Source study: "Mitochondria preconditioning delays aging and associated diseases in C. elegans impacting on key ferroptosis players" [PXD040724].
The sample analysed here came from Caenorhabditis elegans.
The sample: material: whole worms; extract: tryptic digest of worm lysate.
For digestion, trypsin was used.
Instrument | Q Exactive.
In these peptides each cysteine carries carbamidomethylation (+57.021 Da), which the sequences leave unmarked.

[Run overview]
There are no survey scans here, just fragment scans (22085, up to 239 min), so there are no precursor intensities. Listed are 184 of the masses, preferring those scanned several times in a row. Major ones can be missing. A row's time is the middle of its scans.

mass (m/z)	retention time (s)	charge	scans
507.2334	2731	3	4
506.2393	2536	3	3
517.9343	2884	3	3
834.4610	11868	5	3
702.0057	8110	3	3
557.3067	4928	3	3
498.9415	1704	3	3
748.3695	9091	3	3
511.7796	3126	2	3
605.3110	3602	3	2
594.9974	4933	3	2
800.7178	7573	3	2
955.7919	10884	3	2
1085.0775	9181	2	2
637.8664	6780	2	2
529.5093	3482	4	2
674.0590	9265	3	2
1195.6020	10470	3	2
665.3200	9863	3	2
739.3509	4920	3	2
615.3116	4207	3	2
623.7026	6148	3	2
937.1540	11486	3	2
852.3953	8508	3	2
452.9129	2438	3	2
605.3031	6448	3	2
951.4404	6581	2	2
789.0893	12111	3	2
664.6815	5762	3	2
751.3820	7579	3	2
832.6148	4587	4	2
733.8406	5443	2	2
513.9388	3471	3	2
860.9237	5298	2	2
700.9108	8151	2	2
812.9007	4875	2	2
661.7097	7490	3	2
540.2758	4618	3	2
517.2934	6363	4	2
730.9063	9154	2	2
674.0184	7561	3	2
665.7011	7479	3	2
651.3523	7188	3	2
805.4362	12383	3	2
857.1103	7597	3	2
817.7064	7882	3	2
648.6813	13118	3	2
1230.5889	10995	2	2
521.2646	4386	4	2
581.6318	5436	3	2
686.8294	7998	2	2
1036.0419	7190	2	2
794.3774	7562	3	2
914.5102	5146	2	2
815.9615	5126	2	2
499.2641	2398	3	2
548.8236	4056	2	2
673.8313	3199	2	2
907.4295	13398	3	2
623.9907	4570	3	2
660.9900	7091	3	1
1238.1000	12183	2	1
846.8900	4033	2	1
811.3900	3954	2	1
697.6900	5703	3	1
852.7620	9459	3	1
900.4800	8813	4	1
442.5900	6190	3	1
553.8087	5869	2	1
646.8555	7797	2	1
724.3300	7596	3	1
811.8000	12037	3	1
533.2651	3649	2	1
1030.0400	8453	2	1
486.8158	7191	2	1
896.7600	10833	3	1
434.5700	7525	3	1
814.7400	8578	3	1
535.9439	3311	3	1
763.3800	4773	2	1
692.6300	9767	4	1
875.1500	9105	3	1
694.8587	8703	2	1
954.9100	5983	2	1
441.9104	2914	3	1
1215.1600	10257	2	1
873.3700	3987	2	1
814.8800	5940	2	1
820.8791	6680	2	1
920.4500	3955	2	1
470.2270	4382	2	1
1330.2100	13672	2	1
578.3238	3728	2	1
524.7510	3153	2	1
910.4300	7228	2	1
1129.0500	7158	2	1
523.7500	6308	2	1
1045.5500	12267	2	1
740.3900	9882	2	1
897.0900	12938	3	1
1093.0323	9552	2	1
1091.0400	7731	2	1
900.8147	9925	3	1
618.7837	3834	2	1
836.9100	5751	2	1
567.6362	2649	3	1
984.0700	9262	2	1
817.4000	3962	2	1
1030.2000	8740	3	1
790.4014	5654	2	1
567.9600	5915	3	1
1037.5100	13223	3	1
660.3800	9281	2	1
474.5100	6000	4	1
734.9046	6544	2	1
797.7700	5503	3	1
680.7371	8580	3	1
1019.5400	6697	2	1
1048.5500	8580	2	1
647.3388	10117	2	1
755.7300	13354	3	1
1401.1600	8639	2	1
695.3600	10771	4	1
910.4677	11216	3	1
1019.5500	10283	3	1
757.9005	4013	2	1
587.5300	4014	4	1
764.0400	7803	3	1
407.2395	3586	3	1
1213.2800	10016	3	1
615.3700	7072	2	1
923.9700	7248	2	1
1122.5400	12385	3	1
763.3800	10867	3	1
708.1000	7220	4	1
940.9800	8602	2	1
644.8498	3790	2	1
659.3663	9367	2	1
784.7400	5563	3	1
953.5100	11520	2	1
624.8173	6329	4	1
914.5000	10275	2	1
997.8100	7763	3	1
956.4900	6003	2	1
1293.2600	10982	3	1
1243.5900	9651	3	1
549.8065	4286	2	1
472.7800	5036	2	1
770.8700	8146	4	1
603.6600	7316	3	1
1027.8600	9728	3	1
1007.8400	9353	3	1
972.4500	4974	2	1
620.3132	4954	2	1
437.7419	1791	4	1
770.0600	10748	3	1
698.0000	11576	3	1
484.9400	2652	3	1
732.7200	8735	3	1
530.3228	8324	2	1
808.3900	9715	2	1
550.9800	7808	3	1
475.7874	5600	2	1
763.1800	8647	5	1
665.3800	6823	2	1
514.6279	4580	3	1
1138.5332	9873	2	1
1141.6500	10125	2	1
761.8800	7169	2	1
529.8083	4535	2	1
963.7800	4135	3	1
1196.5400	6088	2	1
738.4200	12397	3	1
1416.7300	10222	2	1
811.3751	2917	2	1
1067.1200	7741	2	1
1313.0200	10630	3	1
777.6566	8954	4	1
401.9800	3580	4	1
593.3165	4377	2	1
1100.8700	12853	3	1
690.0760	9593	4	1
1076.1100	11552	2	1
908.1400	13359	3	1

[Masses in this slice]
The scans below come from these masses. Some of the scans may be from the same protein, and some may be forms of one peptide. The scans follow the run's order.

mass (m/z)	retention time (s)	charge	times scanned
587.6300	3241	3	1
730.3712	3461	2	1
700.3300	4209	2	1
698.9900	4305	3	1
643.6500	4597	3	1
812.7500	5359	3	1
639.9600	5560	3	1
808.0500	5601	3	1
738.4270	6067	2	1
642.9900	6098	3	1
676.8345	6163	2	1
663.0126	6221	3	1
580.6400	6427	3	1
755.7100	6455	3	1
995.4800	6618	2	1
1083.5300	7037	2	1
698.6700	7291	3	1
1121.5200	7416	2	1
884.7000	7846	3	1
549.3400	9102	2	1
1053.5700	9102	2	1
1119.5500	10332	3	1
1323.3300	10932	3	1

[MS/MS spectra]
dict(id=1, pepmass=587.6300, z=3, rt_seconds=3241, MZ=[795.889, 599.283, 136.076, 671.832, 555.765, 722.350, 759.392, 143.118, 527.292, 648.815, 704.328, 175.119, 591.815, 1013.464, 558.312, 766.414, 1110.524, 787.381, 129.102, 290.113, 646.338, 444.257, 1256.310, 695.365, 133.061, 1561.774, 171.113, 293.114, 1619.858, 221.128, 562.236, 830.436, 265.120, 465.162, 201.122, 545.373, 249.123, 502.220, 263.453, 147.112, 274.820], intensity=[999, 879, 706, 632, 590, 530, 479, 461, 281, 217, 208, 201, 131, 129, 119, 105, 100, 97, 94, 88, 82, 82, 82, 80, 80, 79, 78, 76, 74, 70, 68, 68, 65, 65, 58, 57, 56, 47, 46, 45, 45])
Fragment ions:
795.89  y14^2
671.83  y12^2
722.35  y13^2
143.12  a2
527.29  y10^2
175.12  y1
591.82  y11^2
787.38  y14-NH3^2
444.26  y4
171.11  b2
221.13  int. FT-CO
249.12  int. FT
Peptide call: AVFTCEAVGRPEPTAR
Probability correct: 90%
Alternatives: none close

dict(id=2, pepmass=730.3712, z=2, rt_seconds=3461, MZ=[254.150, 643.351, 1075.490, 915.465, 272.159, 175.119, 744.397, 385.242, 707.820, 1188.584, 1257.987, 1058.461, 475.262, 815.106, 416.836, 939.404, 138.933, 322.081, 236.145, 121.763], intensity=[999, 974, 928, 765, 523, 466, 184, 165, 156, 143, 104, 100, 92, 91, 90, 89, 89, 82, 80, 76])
Fragment ions:
254.15  b3-H2O
643.35  y6
1075.49  y10
915.47  y9
272.16  b3
175.12  y1
744.40  y7
385.24  b4
1188.58  y11
1058.46  y10-NH3
475.26  y4
Peptide call: GTLLCGNTPASNVR
Probability correct: 99%
Alternatives: none close

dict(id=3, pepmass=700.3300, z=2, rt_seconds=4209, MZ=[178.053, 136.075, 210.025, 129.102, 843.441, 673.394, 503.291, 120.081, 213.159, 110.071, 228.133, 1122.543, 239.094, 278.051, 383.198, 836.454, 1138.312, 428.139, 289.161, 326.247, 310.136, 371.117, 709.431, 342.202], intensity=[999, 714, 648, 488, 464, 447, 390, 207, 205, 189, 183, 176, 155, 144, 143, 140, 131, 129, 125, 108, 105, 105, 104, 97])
Fragment ions:
136.08  Y immonium
673.39  y6
503.29  y4
1122.54  y10
836.45  y7
289.16  y2
Peptide call: YNGNDYGLTINR
Probability correct: 90%
Alternatives: none close

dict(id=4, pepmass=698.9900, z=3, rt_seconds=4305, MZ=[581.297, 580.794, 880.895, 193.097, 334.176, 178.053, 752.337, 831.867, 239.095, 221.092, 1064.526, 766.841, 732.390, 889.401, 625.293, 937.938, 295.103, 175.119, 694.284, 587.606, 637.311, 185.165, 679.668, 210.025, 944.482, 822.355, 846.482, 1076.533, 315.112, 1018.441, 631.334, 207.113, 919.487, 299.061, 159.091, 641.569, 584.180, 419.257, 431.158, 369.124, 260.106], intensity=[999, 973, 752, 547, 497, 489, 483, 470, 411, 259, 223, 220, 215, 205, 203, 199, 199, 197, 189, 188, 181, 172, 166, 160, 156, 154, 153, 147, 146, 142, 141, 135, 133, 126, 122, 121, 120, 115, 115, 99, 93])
Fragment ions:
880.90  y13^2
193.10  a2
334.18  b3
752.34  y5
221.09  b2
766.84  y11^2
889.40  y6
625.29  y14^3
175.12  y1
694.28  y10-NH3^2
637.31  y4
822.36  y12-H2O^2
1076.53  b9
1018.44  y7
159.09  W immonium
431.16  int. DEW
Peptide call: GYIVEKQEEEHDEWFR via the M+1 peak
Probability correct: 99%
Alternatives: none close

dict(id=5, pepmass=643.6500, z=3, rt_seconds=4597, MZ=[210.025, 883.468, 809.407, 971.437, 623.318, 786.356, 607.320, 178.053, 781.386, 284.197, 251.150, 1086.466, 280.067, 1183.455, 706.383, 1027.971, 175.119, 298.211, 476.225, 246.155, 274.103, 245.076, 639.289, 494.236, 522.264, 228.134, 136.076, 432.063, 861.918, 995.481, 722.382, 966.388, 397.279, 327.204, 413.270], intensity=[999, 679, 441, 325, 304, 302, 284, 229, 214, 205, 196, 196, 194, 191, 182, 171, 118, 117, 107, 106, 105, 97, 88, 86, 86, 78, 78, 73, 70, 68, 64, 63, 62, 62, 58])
Fragment ions:
809.41  y7
623.32  y5
607.32  b6
251.15  b2
706.38  b7
175.12  y1
476.23  b5-H2O
246.16  y2
274.10  int. GES
494.24  b5
522.26  y4
228.13  int. LGG
995.48  y9
722.38  y6
327.20  int. IVN
Peptide call: HLGGEIVNNGESVTFEAR
Probability correct: 99%
Alternatives: none close

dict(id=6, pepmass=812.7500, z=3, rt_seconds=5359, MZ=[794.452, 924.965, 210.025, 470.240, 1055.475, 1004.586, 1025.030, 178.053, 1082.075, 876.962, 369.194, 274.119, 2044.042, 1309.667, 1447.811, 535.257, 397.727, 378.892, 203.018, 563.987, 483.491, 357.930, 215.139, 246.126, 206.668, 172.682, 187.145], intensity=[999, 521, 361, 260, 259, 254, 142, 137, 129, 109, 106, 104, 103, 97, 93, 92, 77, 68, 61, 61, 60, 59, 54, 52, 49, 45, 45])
Fragment ions: -
Peptide call: no peptide assigned

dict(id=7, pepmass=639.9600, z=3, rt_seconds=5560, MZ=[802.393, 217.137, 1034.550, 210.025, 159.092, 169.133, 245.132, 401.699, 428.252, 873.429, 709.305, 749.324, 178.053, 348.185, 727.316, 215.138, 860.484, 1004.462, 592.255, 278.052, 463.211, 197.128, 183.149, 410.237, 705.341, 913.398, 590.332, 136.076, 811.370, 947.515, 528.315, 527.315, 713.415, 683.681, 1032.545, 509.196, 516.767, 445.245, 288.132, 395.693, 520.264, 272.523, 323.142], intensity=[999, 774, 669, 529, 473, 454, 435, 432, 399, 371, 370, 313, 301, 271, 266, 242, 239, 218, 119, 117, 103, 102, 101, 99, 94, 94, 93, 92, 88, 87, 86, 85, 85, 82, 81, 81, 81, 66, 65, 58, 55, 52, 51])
Fragment ions:
802.39  y8
159.09  W immonium
401.70  y8^2
873.43  y9
709.31  b6-H2O
348.19  y4
727.32  b6
1004.46  y10
592.26  y6
463.21  y5
705.34  y7
913.40  b7
Peptide call: NHCTITWMAPLEDGGSK via the M+1 peak
Probability correct: 99%
Alternatives: none close

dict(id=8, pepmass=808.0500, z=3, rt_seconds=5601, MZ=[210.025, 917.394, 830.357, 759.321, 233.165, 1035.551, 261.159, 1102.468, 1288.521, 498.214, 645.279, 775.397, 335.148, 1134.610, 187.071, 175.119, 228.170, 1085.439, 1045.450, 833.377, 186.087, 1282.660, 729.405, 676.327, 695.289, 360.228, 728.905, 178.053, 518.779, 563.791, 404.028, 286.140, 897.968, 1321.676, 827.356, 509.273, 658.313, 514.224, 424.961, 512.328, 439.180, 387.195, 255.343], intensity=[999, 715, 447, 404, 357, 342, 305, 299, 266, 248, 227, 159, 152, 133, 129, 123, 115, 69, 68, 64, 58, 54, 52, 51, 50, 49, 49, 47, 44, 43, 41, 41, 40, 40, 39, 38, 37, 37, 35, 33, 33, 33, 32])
Fragment ions:
917.39  y7
830.36  y6
759.32  y5
233.17  a2
1035.55  b9
261.16  b2
1102.47  y9
1288.52  y11
498.21  y3
645.28  y4
335.15  y2
1134.61  b10
187.07  int. GE
175.12  y1
228.17  int. VK
1085.44  y9-NH3
1045.45  y8
186.09  int. GQ
360.23  b3
286.14  int. EVG
509.27  b9-H2O^2
514.22  y8-H2O^2
Peptide call: FIVKPYGTEVGEGQSANFYCR
Probability correct: 99%
Alternatives: none close

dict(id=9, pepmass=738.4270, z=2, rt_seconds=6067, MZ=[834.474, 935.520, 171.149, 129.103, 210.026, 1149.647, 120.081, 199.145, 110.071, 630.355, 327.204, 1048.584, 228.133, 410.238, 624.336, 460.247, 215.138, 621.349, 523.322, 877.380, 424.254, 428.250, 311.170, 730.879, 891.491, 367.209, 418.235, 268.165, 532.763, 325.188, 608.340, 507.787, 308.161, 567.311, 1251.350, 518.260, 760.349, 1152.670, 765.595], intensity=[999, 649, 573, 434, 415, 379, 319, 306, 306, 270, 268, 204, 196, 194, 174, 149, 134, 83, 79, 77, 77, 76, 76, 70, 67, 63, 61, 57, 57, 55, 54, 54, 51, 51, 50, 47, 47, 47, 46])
Fragment ions:
834.47  y8
935.52  y9
171.15  a2
129.10  y1-H2O
1149.65  y11
199.15  b2
630.36  y12-H2O^2
327.20  b3
228.13  int. VQ
410.24  b4-H2O
624.34  y6
215.14  int. TL
523.32  b5-H2O
428.25  b4
268.17  int. PLG
325.19  int. PLGG
567.31  y5
Peptide call: VVQTLTPLGGSLYK
Probability correct: 99%
Alternatives: none close

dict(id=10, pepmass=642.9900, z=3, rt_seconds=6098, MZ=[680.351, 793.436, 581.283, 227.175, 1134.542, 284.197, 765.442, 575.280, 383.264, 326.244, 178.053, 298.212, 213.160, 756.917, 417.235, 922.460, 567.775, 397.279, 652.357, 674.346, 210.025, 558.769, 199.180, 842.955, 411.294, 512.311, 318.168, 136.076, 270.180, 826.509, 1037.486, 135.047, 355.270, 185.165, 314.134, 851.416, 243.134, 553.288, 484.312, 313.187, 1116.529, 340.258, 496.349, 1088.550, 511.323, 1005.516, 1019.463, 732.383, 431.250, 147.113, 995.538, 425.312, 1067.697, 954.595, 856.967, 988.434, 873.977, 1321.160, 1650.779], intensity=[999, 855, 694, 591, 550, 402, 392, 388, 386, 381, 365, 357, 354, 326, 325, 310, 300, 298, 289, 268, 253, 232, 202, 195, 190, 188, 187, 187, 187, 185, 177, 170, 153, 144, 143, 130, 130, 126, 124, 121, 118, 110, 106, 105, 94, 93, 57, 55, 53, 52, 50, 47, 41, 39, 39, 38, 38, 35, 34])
Fragment ions:
680.35  b5
793.44  b6
581.28  b4
1134.54  y10
765.44  a6
575.28  y5
213.16  int. VL
922.46  y8
567.78  y10^2
652.36  a5
674.35  y6
558.77  y10-H2O^2
136.08  Y immonium
1037.49  y9
185.17  int. VL-CO
314.13  int. PDT
553.29  a4
1116.53  y10-H2O
1088.55  b9-H2O
1005.52  b8
147.11  y1
Peptide call: RFNYVLPDTFVNQGEK
Probability correct: 90%
Alternatives: none close

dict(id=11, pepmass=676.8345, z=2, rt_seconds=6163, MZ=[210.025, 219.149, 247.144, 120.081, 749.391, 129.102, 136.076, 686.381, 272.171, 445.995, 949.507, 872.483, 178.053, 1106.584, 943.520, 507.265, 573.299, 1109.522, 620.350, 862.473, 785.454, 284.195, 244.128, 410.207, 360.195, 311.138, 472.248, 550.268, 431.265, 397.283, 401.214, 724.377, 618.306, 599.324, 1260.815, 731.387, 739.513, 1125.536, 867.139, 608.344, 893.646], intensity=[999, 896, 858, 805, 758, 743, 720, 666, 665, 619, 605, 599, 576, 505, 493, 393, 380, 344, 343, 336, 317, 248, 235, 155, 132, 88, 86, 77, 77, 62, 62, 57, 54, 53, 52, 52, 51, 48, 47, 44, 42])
Fragment ions:
120.08  F immonium
749.39  y6
949.51  y8
507.27  y4
620.35  y5
862.47  y7
244.13  b3
360.20  y3
731.39  y6-H2O
Peptide call: SGVCSLEIFNAR
Probability correct: 99%
Alternatives: none close
Likely interfering peptide: VFYASVLTAEPR (2+, m/z 676.86): b2 247.14, y2 272.17, y3 401.21, b3 410.21, y4 472.25, y5 573.30, y6 686.38, y8 872.48, y9 943.52, y10 1106.58

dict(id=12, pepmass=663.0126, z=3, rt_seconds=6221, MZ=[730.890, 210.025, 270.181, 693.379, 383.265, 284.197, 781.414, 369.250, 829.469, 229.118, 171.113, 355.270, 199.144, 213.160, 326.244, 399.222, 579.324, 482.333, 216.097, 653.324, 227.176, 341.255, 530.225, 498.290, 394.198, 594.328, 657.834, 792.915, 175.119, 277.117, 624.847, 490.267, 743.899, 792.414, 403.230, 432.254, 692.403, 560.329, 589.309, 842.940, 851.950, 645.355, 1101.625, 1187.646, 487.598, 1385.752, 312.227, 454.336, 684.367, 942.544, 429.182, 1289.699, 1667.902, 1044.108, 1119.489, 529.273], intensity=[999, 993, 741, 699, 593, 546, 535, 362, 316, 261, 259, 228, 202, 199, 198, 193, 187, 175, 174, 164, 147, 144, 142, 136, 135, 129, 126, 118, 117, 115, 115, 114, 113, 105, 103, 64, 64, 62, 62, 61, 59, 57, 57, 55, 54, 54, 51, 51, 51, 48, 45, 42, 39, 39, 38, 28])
Fragment ions:
693.38  y13^2
829.47  y7
579.32  y5
498.29  y9-H2O^2
594.33  y11^2
792.92  y15-NH3^2 iso1
175.12  y1
743.90  y14^2
792.41  y15-NH3^2
432.25  y4
692.40  y6
842.94  y16-NH3^2
1187.65  y11
1385.75  y13
684.37  y13-H2O^2
942.54  y8
Peptide call: ADVTNTPTSSAIHIFSAVR
Probability correct: 98%
Alternatives: none close

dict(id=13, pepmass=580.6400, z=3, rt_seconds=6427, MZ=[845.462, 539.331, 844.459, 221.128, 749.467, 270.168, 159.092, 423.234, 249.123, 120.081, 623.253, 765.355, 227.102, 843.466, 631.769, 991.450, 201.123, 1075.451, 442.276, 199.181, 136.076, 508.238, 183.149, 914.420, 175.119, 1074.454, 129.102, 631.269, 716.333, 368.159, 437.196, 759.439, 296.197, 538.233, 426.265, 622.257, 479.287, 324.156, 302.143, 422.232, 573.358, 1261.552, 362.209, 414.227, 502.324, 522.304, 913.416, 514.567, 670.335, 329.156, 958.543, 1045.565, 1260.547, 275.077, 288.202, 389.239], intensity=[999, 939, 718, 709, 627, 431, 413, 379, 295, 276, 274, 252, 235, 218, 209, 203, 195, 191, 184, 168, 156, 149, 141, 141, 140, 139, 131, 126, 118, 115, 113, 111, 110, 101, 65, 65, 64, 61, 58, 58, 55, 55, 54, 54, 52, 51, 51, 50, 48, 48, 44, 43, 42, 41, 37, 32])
Fragment ions:
539.33  y5
749.47  y7
270.17  y5^2
159.09  W immonium
765.36  b6
991.45  b8
442.28  y4
136.08  Y immonium
508.24  b4
175.12  y1
324.16  int. PEP
522.30  y5-NH3
958.54  y9-NH3
Peptide call: TKYDAWPEPLPPLGR
Probability correct: 90%
Alternatives: none close

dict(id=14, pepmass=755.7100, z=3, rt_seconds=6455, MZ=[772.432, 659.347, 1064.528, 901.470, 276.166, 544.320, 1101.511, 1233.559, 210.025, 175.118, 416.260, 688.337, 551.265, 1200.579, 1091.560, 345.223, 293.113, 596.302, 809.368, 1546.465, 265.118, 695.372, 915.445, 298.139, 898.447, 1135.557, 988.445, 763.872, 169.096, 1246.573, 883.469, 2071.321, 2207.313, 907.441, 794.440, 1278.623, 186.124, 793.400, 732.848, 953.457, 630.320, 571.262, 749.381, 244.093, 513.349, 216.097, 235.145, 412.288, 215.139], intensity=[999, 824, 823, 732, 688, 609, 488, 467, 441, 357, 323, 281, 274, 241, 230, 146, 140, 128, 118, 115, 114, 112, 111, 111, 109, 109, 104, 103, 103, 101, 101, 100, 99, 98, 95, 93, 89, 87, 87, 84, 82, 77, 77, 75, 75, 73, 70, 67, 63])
Fragment ions:
772.43  y7
659.35  y6
1064.53  y9
901.47  y8
544.32  y5
1101.51  b10
175.12  y1
416.26  y4
551.27  b10^2
1200.58  b11
345.22  y3
293.11  int. YE
265.12  int. YE-CO
915.45  b8
898.45  b8-NH3
883.47  y8-H2O
1278.62  y11
186.12  int. GK
749.38  precursor-H2O^3
244.09  int. NE
216.10  int. NE-CO
412.29  b4
Peptide call: IGKIEMNEADVYEIDQAGLR via the M+1 peak
Probability correct: 99%
Alternatives: none close

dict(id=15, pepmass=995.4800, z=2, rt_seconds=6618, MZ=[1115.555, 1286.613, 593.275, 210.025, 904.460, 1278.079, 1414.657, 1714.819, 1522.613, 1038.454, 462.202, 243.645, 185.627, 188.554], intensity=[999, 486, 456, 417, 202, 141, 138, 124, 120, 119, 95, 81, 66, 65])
Fragment ions:
1115.56  y9
1286.61  y11
593.28  y4
904.46  y7
462.20  b4
Peptide call: LTCSLQGNPNPTIEWMK via the M+1 peak
Probability correct: 90%
Alternatives: none close

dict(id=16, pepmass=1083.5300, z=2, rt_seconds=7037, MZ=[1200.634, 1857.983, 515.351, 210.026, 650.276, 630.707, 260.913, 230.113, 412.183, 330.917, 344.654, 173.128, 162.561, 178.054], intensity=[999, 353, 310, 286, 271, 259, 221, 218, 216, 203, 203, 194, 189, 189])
Fragment ions:
1200.63  y11
515.35  y5
650.28  b6
230.11  int. TQ
412.18  b4-H2O
Peptide call: AETQYGVSEPCELADVVVAK via the M+1 peak
Probability correct: 60%
Alternatives: none close

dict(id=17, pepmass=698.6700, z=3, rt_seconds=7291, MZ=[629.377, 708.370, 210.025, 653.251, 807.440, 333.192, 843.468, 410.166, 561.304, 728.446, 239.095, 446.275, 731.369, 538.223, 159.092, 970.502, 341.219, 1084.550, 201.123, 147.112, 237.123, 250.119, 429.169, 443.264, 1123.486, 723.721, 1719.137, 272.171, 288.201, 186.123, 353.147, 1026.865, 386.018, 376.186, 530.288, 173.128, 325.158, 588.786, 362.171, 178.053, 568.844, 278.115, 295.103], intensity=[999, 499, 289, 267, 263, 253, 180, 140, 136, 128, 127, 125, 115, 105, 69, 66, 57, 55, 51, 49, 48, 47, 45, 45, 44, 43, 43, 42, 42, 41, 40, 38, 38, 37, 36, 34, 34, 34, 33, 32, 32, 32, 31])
Fragment ions:
708.37  y5
807.44  y6
333.19  y2
561.30  y4
446.28  y3
731.37  b8
159.09  W immonium
970.50  y7
1084.55  y8
147.11  y1
443.26  b5
186.12  b2
376.19  int. FDI
530.29  b6
362.17  int. VFD
Peptide call: GKGTVSSNYDNYVFDIWK via the M+1 peak
Probability correct: 98%
Alternatives: none close

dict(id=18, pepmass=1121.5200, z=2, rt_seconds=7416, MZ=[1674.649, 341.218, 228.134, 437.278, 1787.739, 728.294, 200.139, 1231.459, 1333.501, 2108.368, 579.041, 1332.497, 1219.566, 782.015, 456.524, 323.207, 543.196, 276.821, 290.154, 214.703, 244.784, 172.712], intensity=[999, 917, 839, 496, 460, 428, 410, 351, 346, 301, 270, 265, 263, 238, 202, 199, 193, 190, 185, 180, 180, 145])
Fragment ions:
1674.65  y14
341.22  b3
228.13  b2
437.28  b4-NH3
1787.74  y15
200.14  a2
1231.46  y10
1333.50  y11 iso1
1332.50  y11
323.21  b3-H2O
Peptide call: QVLIINDLTSDDADEYTCR via the M+1 peak
Probability correct: 90%
Alternatives: none close

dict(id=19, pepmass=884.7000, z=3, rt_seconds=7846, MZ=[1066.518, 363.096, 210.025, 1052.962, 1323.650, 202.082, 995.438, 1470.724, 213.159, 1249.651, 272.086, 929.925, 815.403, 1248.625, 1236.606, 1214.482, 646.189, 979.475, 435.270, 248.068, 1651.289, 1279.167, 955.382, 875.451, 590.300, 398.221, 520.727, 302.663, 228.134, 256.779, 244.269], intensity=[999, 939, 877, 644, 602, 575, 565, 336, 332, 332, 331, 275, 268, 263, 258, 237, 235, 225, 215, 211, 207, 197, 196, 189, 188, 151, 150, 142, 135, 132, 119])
Fragment ions:
1066.52  y9
363.10  b3
1323.65  y12
995.44  y18^2
1470.72  y13
929.93  y17^2
1236.61  y11
646.19  b5-NH3
979.48  y8
435.27  y3
248.07  b2
590.30  y10^2
Peptide call: SCDWNMDDSAFSGISEDGKDFIR
Probability correct: 99%
Alternatives: none close

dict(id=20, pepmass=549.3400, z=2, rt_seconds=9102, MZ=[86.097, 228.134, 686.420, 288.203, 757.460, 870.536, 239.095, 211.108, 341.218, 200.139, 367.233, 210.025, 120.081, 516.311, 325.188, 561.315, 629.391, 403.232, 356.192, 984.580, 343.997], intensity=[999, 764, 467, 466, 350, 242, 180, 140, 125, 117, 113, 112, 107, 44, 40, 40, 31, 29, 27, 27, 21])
Fragment ions:
86.10  L/I immonium
228.13  b2
686.42  y6
288.20  y2
757.46  y7
870.54  y8
211.11  b2-NH3
341.22  b3
200.14  a2
516.31  y4
629.39  y5
403.23  y3
356.19  int. NLAG
984.58  y9
Peptide call: LNLAGLLDLR
Probability correct: 99%
Alternatives: none close

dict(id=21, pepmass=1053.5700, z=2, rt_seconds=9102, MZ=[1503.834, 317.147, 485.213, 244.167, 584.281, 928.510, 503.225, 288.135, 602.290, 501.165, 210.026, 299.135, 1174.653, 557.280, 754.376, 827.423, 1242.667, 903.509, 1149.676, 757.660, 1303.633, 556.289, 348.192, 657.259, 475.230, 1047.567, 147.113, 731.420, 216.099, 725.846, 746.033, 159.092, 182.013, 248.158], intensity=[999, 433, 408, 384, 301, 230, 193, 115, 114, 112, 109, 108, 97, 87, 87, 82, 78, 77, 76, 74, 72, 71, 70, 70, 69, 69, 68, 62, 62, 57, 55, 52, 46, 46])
Fragment ions:
1503.83  y15
317.15  b3
485.21  b4-H2O
244.17  y2
584.28  b5-H2O
503.23  b4
288.14  int. TW
602.29  b5
299.14  b3-H2O
903.51  y9
348.19  int. FVT
475.23  a4
147.11  y1
216.10  b2
159.09  W immonium
Peptide call: TNTWVPVSAFVTGTSITVPK via the M+1 peak
Probability correct: 90%
Alternatives: none close

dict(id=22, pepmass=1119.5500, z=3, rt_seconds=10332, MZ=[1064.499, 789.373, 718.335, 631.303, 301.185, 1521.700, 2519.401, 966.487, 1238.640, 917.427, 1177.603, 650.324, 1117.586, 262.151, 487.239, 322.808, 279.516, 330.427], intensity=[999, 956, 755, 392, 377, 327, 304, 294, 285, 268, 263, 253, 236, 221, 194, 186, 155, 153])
Fragment ions:
1064.50  y11
789.37  y9
718.34  y8
631.30  y7
301.19  y3
1521.70  y15
966.49  b18-H2O^2
917.43  y10
Peptide call: YRVFAVNDAGLSDLAELDQTLFQASGSGEGPK via the M+1 peak
Probability correct: 55%
Alternatives: YRVFAVN(deam)DAGLSDLAELDQTLFQASGSGEGPK (confidence 30%)
The extra dalton could be deamidation or an isotope peak.

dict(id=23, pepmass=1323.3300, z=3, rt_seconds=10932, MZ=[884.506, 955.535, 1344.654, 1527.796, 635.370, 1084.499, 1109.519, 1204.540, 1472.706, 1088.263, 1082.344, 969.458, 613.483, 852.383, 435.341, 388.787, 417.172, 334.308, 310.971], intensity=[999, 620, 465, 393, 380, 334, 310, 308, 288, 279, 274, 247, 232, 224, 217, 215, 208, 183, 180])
Fragment ions:
884.51  y8
955.54  y9
1344.65  b12
1084.50  b10
1472.71  b14
969.46  b9
852.38  b8-H2O
Peptide call: AGFTHNLEVDFIGAPDPTATWTVGDSGAALAPELLVDAK via the M+1 peak
Probability correct: 60%
Alternatives: none close

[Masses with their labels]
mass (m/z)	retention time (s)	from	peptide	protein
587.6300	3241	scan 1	AVFTCEAVGRPEPTAR	unc-22
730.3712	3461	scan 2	GTLLCGNTPASNVR	ttr-47
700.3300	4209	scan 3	YNGNDYGLTINR	unc-22
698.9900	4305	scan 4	GYIVEKQEEEHDEWFR via the M+1 peak	unc-22
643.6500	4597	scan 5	HLGGEIVNNGESVTFEAR	unc-22
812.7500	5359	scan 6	unassigned	-
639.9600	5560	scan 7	NHCTITWMAPLEDGGSK via the M+1 peak	unc-22
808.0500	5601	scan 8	FIVKPYGTEVGEGQSANFYCR	unc-22
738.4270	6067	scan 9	VVQTLTPLGGSLYK	unc-22
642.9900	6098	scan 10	RFNYVLPDTFVNQGEK	ttr-47
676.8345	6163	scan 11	SGVCSLEIFNAR	unc-22
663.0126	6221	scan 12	ADVTNTPTSSAIHIFSAVR	unc-22
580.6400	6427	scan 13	TKYDAWPEPLPPLGR	unc-22
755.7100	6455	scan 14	IGKIEMNEADVYEIDQAGLR via the M+1 peak	unc-22
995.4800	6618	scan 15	LTCSLQGNPNPTIEWMK via the M+1 peak	unc-22
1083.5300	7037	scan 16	AETQYGVSEPCELADVVVAK via the M+1 peak (uncertain)	unc-22, if the peptide is right
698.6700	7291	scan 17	GKGTVSSNYDNYVFDIWK via the M+1 peak	unc-22
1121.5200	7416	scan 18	QVLIINDLTSDDADEYTCR via the M+1 peak	unc-22
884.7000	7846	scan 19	SCDWNMDDSAFSGISEDGKDFIR	unc-22
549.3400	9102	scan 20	LNLAGLLDLR	unc-22
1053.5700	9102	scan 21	TNTWVPVSAFVTGTSITVPK via the M+1 peak	unc-22
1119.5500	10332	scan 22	YRVFAVNDAGLSDLAELDQTLFQASGSGEGPK via the M+1 peak (uncertain)	unc-22
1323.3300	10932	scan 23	AGFTHNLEVDFIGAPDPTATWTVGDSGAALAPELLVDAK via the M+1 peak (uncertain)	unc-22, if the peptide is right

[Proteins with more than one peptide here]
- Scans 1, 3, 4, 5, 7, 8, 9, 11, 12, 13, 14, 15, 17, 18, 19, 20, 21 and 22: 18 peptides of Twitchin (unc-22, Q23551). These scans cover residues 50-63, 1463-1482, 3859-3868, 3904-3922, 4287-4306, 5445-5461, 5550-5565, 5854-5869, 5893-5924, 5978-5996, 6226-6243, 6472-6494, 6542-6556, 6587-6607, 6635-6646, 6727-6743, 6759-6770 and 6977-6994 of its 7158 residues. Scans 16 and 23 may belong here too.
- Scans 2 and 10: 2 peptides of Transthyretin-like family protein (ttr-47, O61977). These scans cover residues 28-41 and 110-125 of its 155 residues.